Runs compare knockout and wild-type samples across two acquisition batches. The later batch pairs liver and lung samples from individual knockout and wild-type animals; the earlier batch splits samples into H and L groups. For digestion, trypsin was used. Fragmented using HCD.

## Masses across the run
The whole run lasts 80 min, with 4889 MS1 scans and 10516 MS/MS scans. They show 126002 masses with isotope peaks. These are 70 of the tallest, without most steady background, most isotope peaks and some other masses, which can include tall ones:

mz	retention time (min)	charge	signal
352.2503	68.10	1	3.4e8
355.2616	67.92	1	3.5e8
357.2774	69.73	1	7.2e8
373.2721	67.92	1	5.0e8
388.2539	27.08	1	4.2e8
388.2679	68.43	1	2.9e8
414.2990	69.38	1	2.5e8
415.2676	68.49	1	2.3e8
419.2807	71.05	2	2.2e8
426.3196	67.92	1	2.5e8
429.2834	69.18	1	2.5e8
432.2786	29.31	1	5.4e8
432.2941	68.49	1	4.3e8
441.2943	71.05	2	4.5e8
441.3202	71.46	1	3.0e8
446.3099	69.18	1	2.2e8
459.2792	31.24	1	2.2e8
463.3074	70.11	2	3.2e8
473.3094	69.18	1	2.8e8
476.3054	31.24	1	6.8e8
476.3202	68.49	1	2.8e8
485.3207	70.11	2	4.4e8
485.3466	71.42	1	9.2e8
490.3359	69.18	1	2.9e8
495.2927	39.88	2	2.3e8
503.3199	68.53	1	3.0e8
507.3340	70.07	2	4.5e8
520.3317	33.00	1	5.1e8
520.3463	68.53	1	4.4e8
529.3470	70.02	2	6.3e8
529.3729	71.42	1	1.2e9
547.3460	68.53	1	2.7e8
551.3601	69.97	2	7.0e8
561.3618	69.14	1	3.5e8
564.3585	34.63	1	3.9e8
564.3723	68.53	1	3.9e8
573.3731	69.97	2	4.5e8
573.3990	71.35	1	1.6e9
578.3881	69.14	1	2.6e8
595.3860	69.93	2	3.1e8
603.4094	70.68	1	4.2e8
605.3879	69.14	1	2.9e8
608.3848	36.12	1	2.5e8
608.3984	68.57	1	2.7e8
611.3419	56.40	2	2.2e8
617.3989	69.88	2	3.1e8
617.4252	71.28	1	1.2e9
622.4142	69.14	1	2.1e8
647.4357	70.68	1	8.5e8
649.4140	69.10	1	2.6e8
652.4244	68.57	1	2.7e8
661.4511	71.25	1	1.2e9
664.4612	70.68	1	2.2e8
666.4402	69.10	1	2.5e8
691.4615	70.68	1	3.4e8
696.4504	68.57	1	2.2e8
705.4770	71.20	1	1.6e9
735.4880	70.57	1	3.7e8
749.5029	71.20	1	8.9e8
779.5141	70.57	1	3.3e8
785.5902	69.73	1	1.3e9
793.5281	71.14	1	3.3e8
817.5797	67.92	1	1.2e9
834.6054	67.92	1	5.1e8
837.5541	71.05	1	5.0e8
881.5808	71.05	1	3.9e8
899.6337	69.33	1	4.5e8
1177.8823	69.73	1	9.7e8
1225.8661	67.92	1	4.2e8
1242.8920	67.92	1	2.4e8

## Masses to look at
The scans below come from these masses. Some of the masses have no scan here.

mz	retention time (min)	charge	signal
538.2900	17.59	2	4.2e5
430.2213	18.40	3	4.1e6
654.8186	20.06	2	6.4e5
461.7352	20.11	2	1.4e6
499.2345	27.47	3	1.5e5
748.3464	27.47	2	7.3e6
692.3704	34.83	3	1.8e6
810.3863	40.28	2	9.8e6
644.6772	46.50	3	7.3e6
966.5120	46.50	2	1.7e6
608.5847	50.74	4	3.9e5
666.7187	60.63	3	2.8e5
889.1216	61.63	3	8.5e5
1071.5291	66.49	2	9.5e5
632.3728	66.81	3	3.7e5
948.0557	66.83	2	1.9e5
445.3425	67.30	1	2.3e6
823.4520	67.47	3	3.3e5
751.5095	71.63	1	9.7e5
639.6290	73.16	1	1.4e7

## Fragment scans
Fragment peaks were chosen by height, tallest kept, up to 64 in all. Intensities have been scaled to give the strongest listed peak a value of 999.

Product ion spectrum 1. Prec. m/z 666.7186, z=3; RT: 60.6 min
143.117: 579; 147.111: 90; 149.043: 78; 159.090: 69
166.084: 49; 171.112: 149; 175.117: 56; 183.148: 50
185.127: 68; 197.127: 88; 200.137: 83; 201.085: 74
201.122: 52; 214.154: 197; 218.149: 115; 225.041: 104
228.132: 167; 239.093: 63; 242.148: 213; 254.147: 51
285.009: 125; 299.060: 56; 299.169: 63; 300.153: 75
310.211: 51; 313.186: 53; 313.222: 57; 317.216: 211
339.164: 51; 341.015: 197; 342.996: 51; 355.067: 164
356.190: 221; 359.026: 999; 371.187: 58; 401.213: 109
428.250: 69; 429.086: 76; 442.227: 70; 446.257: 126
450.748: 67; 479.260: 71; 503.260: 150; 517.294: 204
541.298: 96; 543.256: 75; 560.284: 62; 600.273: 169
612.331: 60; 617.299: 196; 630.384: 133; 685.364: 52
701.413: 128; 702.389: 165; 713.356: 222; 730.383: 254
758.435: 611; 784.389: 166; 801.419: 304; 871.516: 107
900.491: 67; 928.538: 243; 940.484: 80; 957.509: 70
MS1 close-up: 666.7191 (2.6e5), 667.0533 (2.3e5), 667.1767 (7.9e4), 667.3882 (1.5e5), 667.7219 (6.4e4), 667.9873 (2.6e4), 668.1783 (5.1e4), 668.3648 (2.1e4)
Identified fragments:
* 147.11 = y1 +K
* 218.15 = y2 +A
* 317.22 = y3 +V
* 446.26 = y4 +E
* 517.29 = y5 +A
* 630.38 = y6 +L
* 701.41 = y7 +A
* 758.44 = y8 +G
* 871.52 = y9 +I
* 928.54 = y10 +G
* 171.11 = b1 +(+57.02)-L
* 242.15 = b2 +A
* 356.19 = b3 +N
* 503.26 = b4 +F
* 560.28 = b5 +G
* 617.30 = b6 +G
* 730.38 = b7 +L
* 801.42 = b8 +A
* 900.49 = b9 +V
* 957.51 = b10 +G
* 200.14 = y2-H2O
* 201.12 = y2-NH3
* 428.25 = y4-H2O
* 339.16 = b3-NH3
* 543.26 = b5-NH3
* 600.27 = b6-NH3
* 713.36 = b7-NH3
* 784.39 = b8-NH3
* 940.48 = b10-NH3
* 143.12 = a1
* 214.15 = a2
* 702.39 = a7
* 185.13 = int(LA)
* 201.09 = int(AE)
* 228.13 = int(GGL)
* 299.17 = int(GGLA)
* 300.15 = int(AEV)
* 313.19 = int(GALA)
* 371.19 = int(AEVA)
Top hit: (+57.02)-LANFGGLAVGLGIGALAEVAK - 0.80

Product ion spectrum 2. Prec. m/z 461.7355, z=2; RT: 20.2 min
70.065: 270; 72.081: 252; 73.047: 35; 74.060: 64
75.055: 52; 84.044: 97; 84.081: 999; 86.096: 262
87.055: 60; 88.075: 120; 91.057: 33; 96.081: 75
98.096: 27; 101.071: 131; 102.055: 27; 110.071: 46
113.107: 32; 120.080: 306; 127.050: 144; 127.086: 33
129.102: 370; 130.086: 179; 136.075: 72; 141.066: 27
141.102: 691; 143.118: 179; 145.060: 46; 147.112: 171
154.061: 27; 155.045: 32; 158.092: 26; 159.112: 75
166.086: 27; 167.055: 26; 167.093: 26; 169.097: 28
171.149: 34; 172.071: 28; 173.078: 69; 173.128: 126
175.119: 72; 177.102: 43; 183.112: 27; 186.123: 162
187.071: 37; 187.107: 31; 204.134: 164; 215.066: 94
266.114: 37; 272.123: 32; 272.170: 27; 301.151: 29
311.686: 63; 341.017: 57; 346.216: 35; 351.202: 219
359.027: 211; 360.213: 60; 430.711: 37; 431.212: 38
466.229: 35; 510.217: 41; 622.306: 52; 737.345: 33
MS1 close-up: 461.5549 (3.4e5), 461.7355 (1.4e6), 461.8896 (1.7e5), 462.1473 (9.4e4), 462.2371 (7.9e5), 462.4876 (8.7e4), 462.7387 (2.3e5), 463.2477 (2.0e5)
Identified fragments:
* 147.11 = y1 +K
* 204.13 = y2 +G
* 351.20 = y3 +F
* 466.23 = y4 +D
* 737.35 = y7 +DGV
* 186.12 = b1 +(+57.02)-K
* 301.15 = b2 +D
* 129.10 = y1-H2O
* 130.09 = y1-NH3
* 187.11 = y2-NH3
* 272.12 = int(DGV)
* 72.08 = immonium V
* 84.08 = immonium K-NH3
* 120.08 = immonium F
Top hit: (+57.02)-KDGVDFGK - 0.90

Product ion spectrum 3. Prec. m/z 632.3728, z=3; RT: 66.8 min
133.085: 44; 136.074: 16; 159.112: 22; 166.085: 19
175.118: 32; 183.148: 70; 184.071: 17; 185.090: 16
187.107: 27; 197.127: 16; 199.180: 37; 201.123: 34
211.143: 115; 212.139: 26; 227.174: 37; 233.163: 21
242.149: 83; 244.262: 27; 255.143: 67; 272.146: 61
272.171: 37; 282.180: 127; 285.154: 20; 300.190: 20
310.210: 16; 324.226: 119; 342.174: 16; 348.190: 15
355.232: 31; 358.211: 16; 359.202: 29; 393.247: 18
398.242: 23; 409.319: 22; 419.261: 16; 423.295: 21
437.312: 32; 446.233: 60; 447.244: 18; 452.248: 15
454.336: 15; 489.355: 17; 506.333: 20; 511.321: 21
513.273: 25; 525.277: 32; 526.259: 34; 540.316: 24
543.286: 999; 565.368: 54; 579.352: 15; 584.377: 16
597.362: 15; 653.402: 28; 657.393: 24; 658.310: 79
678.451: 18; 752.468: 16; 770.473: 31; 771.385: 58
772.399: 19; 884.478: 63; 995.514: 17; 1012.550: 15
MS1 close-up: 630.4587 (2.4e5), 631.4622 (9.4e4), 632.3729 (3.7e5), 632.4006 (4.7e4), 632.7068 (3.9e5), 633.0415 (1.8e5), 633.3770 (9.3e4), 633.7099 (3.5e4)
Identified fragments:
* 175.12 = y1 +R
* 272.17 = y2 +P
* 359.20 = y3 +S
* 446.23 = y4 +S
* 543.29 = y5 +P
* 272.15 = y5^2
* 658.31 = y6 +D
* 771.39 = y7 +L
* 884.48 = y8 +L
* 187.11 = b2 +VS
* 300.19 = b3 +L
* 657.39 = b6 +FPL
* 770.47 = b7 +L
* 255.14 = y2-NH3
* 342.17 = y3-NH3
* 525.28 = y5-H2O
* 526.26 = y5-NH3
* 995.51 = y9-NH3
* 282.18 = b3-H2O
* 752.47 = b7-H2O
* 159.11 = a2
* 183.15 = int(PL-CO)
* 185.09 = int(PS)
* 199.18 = int(LL-CO)
* 201.12 = int(SL)
* 211.14 = int(PL)
* 227.17 = int(LL)
* 242.15 = int(LQ)
* 324.23 = int(PLL)
* 348.19 = int(SLF)
* 355.23 = int(LLQ)
* 358.21 = int(LFP)
* 437.31 = int(PLLL)
* 565.37 = int(PLLLQ)
* 678.45 = int(PLLLQL)
Top hit: VSLFPLLLQLLDPSSPR - 0.99

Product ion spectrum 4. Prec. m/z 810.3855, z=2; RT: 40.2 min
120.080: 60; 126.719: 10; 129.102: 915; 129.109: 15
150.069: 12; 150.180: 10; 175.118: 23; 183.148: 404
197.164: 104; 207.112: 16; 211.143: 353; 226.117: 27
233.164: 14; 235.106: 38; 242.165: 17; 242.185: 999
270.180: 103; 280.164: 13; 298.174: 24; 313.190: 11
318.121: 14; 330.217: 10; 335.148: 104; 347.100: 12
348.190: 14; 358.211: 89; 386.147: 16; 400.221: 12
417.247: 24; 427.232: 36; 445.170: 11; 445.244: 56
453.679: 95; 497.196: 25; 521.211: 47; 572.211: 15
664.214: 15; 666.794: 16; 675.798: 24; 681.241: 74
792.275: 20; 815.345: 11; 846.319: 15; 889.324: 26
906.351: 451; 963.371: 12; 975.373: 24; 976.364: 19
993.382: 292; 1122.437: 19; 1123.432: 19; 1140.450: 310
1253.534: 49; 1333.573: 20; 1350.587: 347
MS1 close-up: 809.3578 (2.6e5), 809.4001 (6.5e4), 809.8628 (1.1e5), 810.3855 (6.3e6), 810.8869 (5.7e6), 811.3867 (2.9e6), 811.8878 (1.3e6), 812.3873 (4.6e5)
Identified fragments:
* 175.12 = y1 +R
* 335.15 = y2 +C(+57.02)
* 521.21 = y4 +GE
* 681.24 = y5 +C(+57.02)
* 906.35 = y7 +PQ
* 453.68 = y7^2
* 993.38 = y8 +S
* 497.20 = y8^2
* 1140.45 = y9 +F
* 1253.53 = y10 +L
* 1350.59 = y11 +P
* 675.80 = y11^2
* 270.18 = b2 +(+57.02)-VI
* 318.12 = y2-NH3
* 664.21 = y5-NH3
* 792.28 = y6-NH3
* 889.32 = y7-NH3
* 445.17 = y7-NH3^2
* 975.37 = y8-H2O
* 976.36 = y8-NH3
* 1122.44 = y9-H2O
* 1123.43 = y9-NH3
* 666.79 = y11-H2O^2
* 129.10 = a1
* 242.19 = a2
* 183.15 = int(IP-CO)
* 207.11 = int(FS-CO)
* 211.14 = int(IP)
* 226.12 = int(PQ)
* 235.11 = int(FS)
* 347.10 = int(C(+57.02)GE)
* 348.19 = int(LFS)
* 358.21 = int(PLF)
* 386.15 = int(PQC(+57.02))
* 445.24 = int(PLFS)
* 572.21 = int(PQC(+57.02)GE)
* 120.08 = immonium F
Top hit: (+57.02)-VIPLFSPQC(+57.02)GEC(+57.02)R - 0.70

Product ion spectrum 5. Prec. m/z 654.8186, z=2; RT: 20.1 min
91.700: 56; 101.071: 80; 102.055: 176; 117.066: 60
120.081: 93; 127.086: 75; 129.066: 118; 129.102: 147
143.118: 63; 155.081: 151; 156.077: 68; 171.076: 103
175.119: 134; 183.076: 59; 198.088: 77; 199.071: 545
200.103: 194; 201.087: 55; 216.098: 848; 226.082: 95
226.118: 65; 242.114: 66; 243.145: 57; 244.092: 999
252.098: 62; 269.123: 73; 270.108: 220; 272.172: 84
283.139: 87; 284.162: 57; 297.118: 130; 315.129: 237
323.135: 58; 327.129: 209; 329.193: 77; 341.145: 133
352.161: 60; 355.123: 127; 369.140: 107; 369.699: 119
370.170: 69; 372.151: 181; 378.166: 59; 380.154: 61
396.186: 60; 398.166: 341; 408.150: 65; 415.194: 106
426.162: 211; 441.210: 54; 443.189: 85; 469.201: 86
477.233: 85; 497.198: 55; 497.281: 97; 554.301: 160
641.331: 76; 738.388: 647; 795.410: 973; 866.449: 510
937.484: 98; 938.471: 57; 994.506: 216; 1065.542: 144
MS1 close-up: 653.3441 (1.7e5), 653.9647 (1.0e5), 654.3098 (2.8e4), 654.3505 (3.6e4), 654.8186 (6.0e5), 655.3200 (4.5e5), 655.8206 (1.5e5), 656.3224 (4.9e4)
Identified fragments:
* 175.12 = y1 +R
* 272.17 = y2 +P
* 329.19 = y3 +G
* 497.28 = y5 +PA
* 554.30 = y6 +G
* 641.33 = y7 +S
* 738.39 = y8 +P
* 369.70 = y8^2
* 795.41 = y9 +G
* 866.45 = y10 +A
* 937.48 = y11 +A
* 994.51 = y12 +G
* 1065.54 = y13 +A
* 244.09 = b2 +(+57.02)-GE
* 315.13 = b3 +A
* 372.15 = b4 +G
* 443.19 = b5 +A
* 226.08 = b2-H2O
* 297.12 = b3-H2O
* 216.10 = a2
* 415.19 = a5
* 101.07 = int(AG-CO)
* 127.09 = int(GP-CO)
* 129.07 = int(AG)
* 155.08 = int(GP)
* 183.08 = int(EA-H2O)
* 200.10 = int(AGA)
* 201.09 = int(EA)
* 226.12 = int(AGP)
* 242.11 = int(GPS)
* 283.14 = int(GPAG)
* 102.06 = immonium E
Top hit: (+57.02)-GEAGAAGPSGPAGPR - 0.35; else GE(+57.02)AGAAGPSGPAGPR - 0.25
Too few site-determining ions to place the modification firmly.

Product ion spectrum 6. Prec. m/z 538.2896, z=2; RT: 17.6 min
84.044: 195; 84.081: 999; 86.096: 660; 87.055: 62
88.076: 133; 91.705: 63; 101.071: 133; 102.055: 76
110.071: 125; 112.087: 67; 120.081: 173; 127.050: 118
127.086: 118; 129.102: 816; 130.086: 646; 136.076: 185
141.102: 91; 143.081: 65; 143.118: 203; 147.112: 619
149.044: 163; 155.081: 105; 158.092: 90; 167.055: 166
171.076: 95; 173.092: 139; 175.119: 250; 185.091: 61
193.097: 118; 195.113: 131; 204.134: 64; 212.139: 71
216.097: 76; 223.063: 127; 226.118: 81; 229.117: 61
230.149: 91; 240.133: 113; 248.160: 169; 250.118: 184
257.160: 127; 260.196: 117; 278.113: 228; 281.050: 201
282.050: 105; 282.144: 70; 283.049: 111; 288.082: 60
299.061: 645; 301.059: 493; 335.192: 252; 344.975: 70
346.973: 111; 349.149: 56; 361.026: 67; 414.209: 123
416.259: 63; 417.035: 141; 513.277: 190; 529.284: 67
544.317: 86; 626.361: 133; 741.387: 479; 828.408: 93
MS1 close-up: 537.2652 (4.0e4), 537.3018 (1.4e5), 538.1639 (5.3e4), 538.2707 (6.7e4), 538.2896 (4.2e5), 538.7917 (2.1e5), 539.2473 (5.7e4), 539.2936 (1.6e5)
Identified fragments:
* 147.11 = y1 +K
* 248.16 = y2 +T
* 335.19 = y3 +S
* 414.21 = b3 +(+57.02)-RAE
* 513.28 = b4 +V
* 626.36 = b5 +L
* 741.39 = b6 +D
* 129.10 = y1-H2O
* 130.09 = y1-NH3
* 230.15 = y2-H2O
* 529.28 = prec-H2O^2
* 84.04 = immonium E-H2O
* 84.08 = immonium K-NH3
* 86.10 = immonium L/I
* 102.06 = immonium E
* 112.09 = immonium R-NH3
Top hit: (+57.02)-RAEVLDSTK - 0.60; else RAE(+57.02)VLDSTK - 0.05
Too few site-determining ions to place the modification firmly.

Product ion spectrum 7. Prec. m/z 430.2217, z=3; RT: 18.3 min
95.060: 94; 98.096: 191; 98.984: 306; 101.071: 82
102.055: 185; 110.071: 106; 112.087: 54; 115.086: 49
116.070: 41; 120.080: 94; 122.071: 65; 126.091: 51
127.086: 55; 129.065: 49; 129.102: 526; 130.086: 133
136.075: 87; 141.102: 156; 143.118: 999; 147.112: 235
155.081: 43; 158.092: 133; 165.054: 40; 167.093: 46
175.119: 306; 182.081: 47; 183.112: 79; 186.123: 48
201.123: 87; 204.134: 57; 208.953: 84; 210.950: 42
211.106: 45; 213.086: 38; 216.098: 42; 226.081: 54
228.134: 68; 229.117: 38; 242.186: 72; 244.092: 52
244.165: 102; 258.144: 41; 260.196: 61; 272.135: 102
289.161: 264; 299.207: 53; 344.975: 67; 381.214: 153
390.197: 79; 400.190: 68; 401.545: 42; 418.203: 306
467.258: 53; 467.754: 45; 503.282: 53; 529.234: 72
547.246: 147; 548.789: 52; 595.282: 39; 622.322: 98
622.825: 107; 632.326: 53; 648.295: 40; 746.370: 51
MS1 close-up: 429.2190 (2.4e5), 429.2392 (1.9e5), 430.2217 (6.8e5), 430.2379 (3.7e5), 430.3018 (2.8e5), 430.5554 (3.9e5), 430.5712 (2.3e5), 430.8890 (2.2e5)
Identified fragments:
* 175.12 = y1 +R
* 289.16 = y2 +N
* 418.20 = y3 +E
* 547.25 = y4 +E
* 648.30 = y5 +T
* 299.21 = b2 +(+57.02)-IK
* 158.09 = y1-NH3
* 272.14 = y2-NH3
* 400.19 = y3-H2O
* 529.23 = y4-H2O
* 141.10 = b2-H2O^2
* 143.12 = a1
* 102.06 = immonium E
* 112.09 = immonium R-NH3
Top hit: (+57.02)-IKVENTEENR - 0.70

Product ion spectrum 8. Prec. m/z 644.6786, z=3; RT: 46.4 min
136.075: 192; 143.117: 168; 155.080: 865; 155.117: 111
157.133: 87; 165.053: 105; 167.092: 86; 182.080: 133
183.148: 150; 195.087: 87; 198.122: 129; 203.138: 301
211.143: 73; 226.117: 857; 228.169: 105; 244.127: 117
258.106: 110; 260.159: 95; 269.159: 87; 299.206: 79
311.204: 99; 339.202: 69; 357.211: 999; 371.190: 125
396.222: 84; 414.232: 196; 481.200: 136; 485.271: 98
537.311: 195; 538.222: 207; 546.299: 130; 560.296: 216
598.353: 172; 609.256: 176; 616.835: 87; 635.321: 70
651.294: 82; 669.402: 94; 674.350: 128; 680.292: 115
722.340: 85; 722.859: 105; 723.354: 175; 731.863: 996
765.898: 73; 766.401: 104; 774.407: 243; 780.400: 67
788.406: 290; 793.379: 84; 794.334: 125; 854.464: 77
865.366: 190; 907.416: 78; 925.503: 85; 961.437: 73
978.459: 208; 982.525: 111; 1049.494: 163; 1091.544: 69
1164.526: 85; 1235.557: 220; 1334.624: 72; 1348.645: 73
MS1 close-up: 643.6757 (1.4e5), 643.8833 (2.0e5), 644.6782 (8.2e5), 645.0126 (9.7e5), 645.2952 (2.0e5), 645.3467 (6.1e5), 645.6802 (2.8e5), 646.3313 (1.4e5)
Identified fragments:
* 203.14 = y2 +AL
* 260.16 = y3 +G
* 357.21 = y4 +P
* 228.17 = b2 +KV
* 299.21 = b3 +A
* 414.23 = b4 +D
* 485.27 = b5 +A
* 598.35 = b6 +L
* 854.46 = b9 +ANA
* 925.50 = b10 +A
* 982.53 = b11 +G
* 560.30 = b12^2 +H
* 616.84 = b13^2 +L
* 674.35 = b14^2 +D
* 731.86 = b15^2 +D
* 788.41 = b16^2 +L
* 339.20 = y4-H2O
* 211.14 = b2-NH3
* 396.22 = b4-H2O
* 766.40 = b8-NH3
* 722.86 = b15-H2O^2
* 723.35 = b15-NH3^2
* 155.08 = int(PG)
* 167.09 = int(GH-CO)
* 195.09 = int(GH)
* 226.12 = int(PGA)
* 258.11 = int(ADA)
* 371.19 = int(ADAL)
* 481.20 = int(HLDD)
Top hit: KVADALANAAGHLDDLPGAL - 0.99

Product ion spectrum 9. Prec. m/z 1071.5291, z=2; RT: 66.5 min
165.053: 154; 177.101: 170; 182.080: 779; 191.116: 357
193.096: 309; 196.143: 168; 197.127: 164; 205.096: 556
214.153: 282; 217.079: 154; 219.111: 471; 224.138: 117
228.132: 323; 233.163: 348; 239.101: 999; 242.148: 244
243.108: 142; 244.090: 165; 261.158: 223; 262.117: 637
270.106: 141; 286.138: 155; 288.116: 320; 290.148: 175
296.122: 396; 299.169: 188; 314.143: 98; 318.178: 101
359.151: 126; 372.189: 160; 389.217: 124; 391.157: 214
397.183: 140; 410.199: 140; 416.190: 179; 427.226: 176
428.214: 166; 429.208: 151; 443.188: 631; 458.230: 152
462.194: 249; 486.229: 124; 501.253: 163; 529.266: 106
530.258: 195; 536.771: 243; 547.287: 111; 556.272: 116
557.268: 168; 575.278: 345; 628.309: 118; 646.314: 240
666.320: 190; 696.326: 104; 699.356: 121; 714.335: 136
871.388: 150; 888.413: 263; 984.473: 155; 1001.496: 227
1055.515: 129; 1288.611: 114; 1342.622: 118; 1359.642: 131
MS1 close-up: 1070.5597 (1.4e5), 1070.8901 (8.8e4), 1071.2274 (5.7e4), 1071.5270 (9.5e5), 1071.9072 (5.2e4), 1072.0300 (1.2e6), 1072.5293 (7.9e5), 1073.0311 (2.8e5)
Identified fragments:
* 182.08 = y1 +Y
* 239.10 = y2 +G
* 296.12 = y3 +G
* 443.19 = y4 +F
* 556.27 = y5 +I
* 219.11 = b2 +AF
* 290.15 = b3 +A
* 462.19 = b5 +GD
* 575.28 = b6 +I
* 646.31 = b7 +A
* 888.41 = b9 +NQ
* 1001.50 = b10 +L
* 1288.61 = b13 +ATD
* 1359.64 = b14 +A
* 557.27 = b6-H2O
* 628.31 = b7-H2O
* 871.39 = b9-NH3
* 984.47 = b10-NH3
* 1055.52 = b11-NH3
* 1342.62 = b14-NH3
* 191.12 = a2
* 547.29 = a6
* 177.10 = int(FG-CO)
* 205.10 = int(FG)
* 214.15 = int(QL-CO)
* 217.08 = int(TD)
* 228.13 = int(VQ)
* 233.16 = int(IF-CO)
* 242.15 = int(QL)
* 243.11 = int(NQ)
* 244.09 = int(AGD)
* 261.16 = int(IF)
* 262.12 = int(FGG)
* 270.11 = int(ATD-H2O)
* 286.14 = int(GDI)
* 288.12 = int(ATD)
* 299.17 = int(IAN)
* 314.14 = int(ANQ)
* 318.18 = int(IFG)
* 359.15 = int(ATDA)
* 389.22 = int(QIF)
* 391.16 = int(FAGD)
* 427.23 = int(IANQ)
Top hit: AFAGDIANQLATDAVQIFGGY - 0.99

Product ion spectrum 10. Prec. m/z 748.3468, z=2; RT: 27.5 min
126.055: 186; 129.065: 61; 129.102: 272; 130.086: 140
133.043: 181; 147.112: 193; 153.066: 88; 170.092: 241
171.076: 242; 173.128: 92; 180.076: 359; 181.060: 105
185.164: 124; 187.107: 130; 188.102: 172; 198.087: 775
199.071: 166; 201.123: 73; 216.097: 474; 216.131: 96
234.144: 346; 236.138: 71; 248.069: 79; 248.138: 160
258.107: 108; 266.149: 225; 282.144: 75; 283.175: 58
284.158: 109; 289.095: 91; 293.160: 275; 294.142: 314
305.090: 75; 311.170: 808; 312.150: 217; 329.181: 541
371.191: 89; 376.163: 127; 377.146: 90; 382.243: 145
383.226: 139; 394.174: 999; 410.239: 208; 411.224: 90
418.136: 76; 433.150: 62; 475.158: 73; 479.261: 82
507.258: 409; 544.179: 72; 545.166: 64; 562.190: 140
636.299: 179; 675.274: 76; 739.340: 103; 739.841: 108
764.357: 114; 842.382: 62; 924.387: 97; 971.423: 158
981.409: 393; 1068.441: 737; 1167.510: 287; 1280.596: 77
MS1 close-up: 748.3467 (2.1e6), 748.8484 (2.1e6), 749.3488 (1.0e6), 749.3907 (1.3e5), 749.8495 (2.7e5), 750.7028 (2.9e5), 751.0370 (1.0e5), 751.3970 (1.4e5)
Identified fragments:
* 147.11 = y1 +K
* 234.14 = y2 +S
* 394.17 = y3 +C(+57.02)
* 507.26 = y4 +I
* 636.30 = y5 +E
* 764.36 = y6 +Q
* 924.39 = y7 +C(+57.02)
* 981.41 = y8 +G
* 1068.44 = y9 +S
* 1167.51 = y10 +V
* 1280.60 = y11 +I
* 216.10 = b2 +QS
* 329.18 = b3 +I
* 129.10 = y1-H2O
* 130.09 = y1-NH3
* 216.13 = y2-H2O
* 376.16 = y3-H2O
* 377.15 = y3-NH3
* 198.09 = b2-H2O
* 199.07 = b2-NH3
* 311.17 = b3-H2O
* 410.24 = b4-H2O
* 411.22 = b4-NH3
* 842.38 = b8-H2O
* 971.42 = b9-H2O
* 188.10 = a2
* 739.34 = prec-H2O^2
* 173.13 = int(SI-CO)
* 187.11 = int(VS)
* 201.12 = int(SI)
* 248.07 = int(C(+57.02)S)
* 258.11 = int(QE)
* 289.10 = int(C(+57.02)Q)
* 305.09 = int(SGC(+57.02))
* 371.19 = int(QEI)
* 418.14 = int(C(+57.02)QE)
* 433.15 = int(SGC(+57.02)Q)
* 475.16 = int(GC(+57.02)QE)
* 133.04 = immonium C(cam)
* 739.84 = prec-H2O^2+i
Top hit: QSIVSGC(+57.02)QEIC(+57.02)SK - 0.99

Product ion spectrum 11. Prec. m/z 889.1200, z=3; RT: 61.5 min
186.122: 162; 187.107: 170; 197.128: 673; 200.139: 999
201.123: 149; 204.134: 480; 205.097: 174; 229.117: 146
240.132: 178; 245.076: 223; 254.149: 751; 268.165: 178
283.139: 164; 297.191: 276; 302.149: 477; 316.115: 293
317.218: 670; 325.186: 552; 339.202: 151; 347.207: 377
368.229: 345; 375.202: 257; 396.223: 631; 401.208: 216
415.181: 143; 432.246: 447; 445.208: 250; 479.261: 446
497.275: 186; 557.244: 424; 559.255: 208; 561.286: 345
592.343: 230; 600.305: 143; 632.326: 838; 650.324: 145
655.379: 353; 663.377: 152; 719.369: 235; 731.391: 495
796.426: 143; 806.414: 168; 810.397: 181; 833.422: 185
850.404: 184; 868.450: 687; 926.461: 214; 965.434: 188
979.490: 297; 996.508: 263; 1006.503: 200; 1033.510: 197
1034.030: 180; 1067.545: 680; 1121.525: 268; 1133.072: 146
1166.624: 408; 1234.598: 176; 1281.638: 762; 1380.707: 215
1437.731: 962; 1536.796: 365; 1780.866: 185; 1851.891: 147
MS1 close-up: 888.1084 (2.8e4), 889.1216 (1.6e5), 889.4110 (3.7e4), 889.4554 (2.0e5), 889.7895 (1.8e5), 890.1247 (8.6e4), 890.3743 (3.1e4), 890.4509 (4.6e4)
Identified fragments:
* 204.13 = y2 +GK
* 317.22 = y3 +L
* 432.25 = y4 +D
* 561.29 = y5 +E
* 632.33 = y6 +A
* 731.39 = y7 +V
* 868.45 = y8 +H
* 996.51 = y9 +Q
* 1067.55 = y10 +A
* 1166.62 = y11 +V
* 1281.64 = y12 +D
* 1380.71 = y13 +V
* 1437.73 = y14 +G
* 719.37 = y14^2
* 1536.80 = y15 +V
* 833.42 = y16^2 +E
* 1780.87 = y17 +D
* 1851.89 = y18 +A
* 926.46 = y18^2
* 1133.07 = y23^2
* 205.10 = b2 +GF
* 302.15 = b3 +P
* 186.12 = y2-H2O
* 187.11 = y2-NH3
* 979.49 = y9-NH3
* 796.43 = b9-H2O
* 197.13 = int(PV)
* 201.12 = int(EV-CO)
* 229.12 = int(EV)
* 245.08 = int(DE)
* 254.15 = int(PVG)
* 316.12 = int(ADE)
* 325.19 = int(PVGA)
* 396.22 = int(PVGAA)
* 415.18 = int(ADEV)
Top hit: GFPVGAATLADEVGVDVAQHVAEDLGK - 0.99

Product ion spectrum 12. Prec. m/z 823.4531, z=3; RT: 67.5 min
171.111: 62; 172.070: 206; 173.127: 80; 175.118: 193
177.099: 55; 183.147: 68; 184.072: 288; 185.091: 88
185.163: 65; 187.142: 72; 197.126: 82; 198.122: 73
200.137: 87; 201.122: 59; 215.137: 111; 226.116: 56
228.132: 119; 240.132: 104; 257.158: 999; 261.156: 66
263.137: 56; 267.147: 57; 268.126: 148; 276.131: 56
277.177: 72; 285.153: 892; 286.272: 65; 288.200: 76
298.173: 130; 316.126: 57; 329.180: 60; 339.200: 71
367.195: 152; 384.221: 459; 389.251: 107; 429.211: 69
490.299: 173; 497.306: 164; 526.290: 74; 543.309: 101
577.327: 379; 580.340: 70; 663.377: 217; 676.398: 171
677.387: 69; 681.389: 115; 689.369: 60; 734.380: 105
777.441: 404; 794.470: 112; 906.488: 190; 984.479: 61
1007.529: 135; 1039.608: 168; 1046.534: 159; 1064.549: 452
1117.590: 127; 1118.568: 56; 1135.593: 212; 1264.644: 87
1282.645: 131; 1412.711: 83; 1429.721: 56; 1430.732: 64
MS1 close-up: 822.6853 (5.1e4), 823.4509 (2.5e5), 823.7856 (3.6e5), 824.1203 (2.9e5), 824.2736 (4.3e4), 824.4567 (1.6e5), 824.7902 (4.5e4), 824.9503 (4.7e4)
Identified fragments:
* 175.12 = y1 +R
* 288.20 = y2 +L
* 389.25 = y3 +T
* 490.30 = y4 +T
* 577.33 = y5 +S
* 676.40 = y6 +V
* 777.44 = y7 +T
* 906.49 = y8 +E
* 1007.53 = y9 +T
* 1064.55 = y10 +G
* 1135.59 = y11 +A
* 1282.65 = y12 +F
* 1429.72 = y13 +F
* 172.07 = b1 +(+57.02)-N
* 285.15 = b2 +L
* 384.22 = b3 +V
* 497.31 = b4 +L
* 1039.61 = b9
* 1046.53 = y10-H2O
* 1117.59 = y11-H2O
* 1118.57 = y11-NH3
* 1264.64 = y12-H2O
* 1412.71 = y13-NH3
* 267.15 = b2-H2O
* 268.13 = b2-NH3
* 367.20 = b3-NH3
* 580.34 = b5-H2O
* 681.39 = b6-H2O
* 794.47 = b7-H2O
* 257.16 = a2
* 173.13 = int(TV-CO)
* 187.14 = int(LT-CO)
* 197.13 = int(LT-H2O)
* 200.14 = int(LN-CO)
* 201.12 = int(TV)
* 215.14 = int(LT)
* 228.13 = int(LN)
* 261.16 = int(LF)
* 276.13 = int(FAG)
* 329.18 = int(TLN)
* 1430.73 = y13+i
Top hit: (+57.02)-NLVLTTLNLFFAGTETVSTTLR - 0.90

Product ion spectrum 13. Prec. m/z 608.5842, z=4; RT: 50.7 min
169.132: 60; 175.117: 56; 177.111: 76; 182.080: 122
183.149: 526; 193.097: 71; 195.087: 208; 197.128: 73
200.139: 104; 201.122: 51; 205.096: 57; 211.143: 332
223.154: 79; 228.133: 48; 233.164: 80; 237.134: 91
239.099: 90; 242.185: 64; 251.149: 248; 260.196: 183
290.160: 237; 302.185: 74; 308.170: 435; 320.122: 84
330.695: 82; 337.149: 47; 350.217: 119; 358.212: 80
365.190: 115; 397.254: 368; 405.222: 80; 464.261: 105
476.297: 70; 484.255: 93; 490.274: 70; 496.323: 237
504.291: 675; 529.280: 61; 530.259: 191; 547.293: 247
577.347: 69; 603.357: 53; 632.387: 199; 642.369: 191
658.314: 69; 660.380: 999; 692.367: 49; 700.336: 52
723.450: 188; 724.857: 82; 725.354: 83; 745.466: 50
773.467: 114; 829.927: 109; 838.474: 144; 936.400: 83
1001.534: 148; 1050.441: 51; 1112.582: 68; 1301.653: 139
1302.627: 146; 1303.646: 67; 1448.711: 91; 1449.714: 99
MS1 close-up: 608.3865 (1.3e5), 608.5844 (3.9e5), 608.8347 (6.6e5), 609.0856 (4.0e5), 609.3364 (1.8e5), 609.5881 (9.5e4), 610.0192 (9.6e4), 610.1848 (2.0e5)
Identified fragments:
* 260.20 = y2 +LK
* 397.25 = y3 +H
* 496.32 = y4 +V
* 723.45 = y6 +NI
* 838.47 = y7 +D
* 1001.53 = y8 +Y
* 1301.65 = y11 +GDQ
* 1448.71 = y12 +F
* 724.86 = y12^2
* 829.93 = y14^2 +PL
* 195.09 = b2 +HG
* 308.17 = b3 +I
* 405.22 = b4 +P
* 504.29 = b5 +V
* 603.36 = b6 +V
* 302.19 = b6^2
* 660.38 = b7 +G
* 330.70 = b7^2
* 773.47 = b8 +I
* 242.19 = y2-H2O
* 290.16 = b3-H2O
* 642.37 = b7-H2O
* 476.30 = a5
* 632.39 = a7
* 745.47 = a8
* 169.13 = int(PV-CO)
* 183.15 = int(IP-CO)
* 197.13 = int(PV)
* 200.14 = int(NI-CO)
* 205.10 = int(FG)
* 211.14 = int(IP)
* 223.15 = int(HL-CO)
* 228.13 = int(NI)
* 237.13 = int(VH)
* 251.15 = int(HL)
* 320.12 = int(FGD)
* 350.22 = int(IVH)
* 358.21 = int(PLF)
* 464.26 = int(NIVH)
* 530.26 = int(PLFGD)
* 658.31 = int(PLFGDQ)
* 725.35 = y12^2+i
* 1449.71 = y12+i
Top hit: HGIPVVGIPLFGDQYDNIVHLK - 0.99

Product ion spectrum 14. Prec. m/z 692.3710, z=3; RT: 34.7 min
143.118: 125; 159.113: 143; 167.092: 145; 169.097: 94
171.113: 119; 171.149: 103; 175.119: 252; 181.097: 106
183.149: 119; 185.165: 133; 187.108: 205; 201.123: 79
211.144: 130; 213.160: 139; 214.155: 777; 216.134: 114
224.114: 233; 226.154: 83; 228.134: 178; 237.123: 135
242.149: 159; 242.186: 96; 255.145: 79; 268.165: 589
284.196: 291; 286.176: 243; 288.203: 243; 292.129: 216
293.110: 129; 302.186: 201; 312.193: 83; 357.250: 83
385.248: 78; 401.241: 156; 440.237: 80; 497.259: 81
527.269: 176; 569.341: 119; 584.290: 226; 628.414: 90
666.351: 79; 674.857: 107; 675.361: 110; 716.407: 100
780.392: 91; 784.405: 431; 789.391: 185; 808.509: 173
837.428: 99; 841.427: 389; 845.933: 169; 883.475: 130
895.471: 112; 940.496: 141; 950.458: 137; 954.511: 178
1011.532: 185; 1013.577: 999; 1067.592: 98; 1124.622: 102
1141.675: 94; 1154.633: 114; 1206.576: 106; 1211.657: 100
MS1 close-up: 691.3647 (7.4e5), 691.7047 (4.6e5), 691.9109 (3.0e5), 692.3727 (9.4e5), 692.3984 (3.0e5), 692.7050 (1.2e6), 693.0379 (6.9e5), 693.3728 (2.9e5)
Identified fragments:
* 175.12 = y1 +R
* 440.24 = y3 +H(+57.02)A
* 497.26 = y4 +G
* 584.29 = y5 +S
* 784.41 = y7 +SI
* 841.43 = y8 +G
* 940.50 = y9 +V
* 1011.53 = y10 +A
* 1124.62 = y11 +L
* 1211.66 = y12 +S
* 674.86 = y13^2 +H
* 789.39 = y16^2 +GGD
* 845.93 = y17^2 +L
* 895.47 = y18^2 +V
* 187.11 = b2 +VS
* 286.18 = b3 +V
* 385.25 = b4 +V
* 780.39 = y16-H2O^2
* 837.43 = y17-NH3^2
* 169.10 = b2-H2O
* 268.17 = b3-H2O
* 159.11 = a2
* 357.25 = a4
* 228.13 = int(LGG)
* 284.20 = int(LAV)
* 675.36 = y13^2+i
Top hit: VSVVLGGDHSLAVGSISGH(+57.02)AR - 0.70

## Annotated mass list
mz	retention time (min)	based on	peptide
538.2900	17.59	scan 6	(+57.02)-RAEVLDSTK (uncertain)
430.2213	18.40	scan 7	(+57.02)-IKVENTEENR (uncertain)
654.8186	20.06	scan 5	(+57.02)-GEAGAAGPSGPAGPR (only a guess)
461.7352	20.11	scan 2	(+57.02)-KDGVDFGK
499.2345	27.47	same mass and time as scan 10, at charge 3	QSIVSGC(+57.02)QEIC(+57.02)SK
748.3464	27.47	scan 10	QSIVSGC(+57.02)QEIC(+57.02)SK
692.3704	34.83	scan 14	VSVVLGGDHSLAVGSISGH(+57.02)AR (uncertain)
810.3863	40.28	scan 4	(+57.02)-VIPLFSPQC(+57.02)GEC(+57.02)R (uncertain)
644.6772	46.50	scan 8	KVADALANAAGHLDDLPGAL
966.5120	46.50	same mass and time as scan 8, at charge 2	KVADALANAAGHLDDLPGAL
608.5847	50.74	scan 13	HGIPVVGIPLFGDQYDNIVHLK
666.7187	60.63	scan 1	(+57.02)-LANFGGLAVGLGIGALAEVAK (uncertain)
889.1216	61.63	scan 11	GFPVGAATLADEVGVDVAQHVAEDLGK
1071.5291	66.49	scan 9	AFAGDIANQLATDAVQIFGGY
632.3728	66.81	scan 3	VSLFPLLLQLLDPSSPR
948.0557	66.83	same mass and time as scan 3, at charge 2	VSLFPLLLQLLDPSSPR
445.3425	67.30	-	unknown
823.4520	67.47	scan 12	(+57.02)-NLVLTTLNLFFAGTETVSTTLR
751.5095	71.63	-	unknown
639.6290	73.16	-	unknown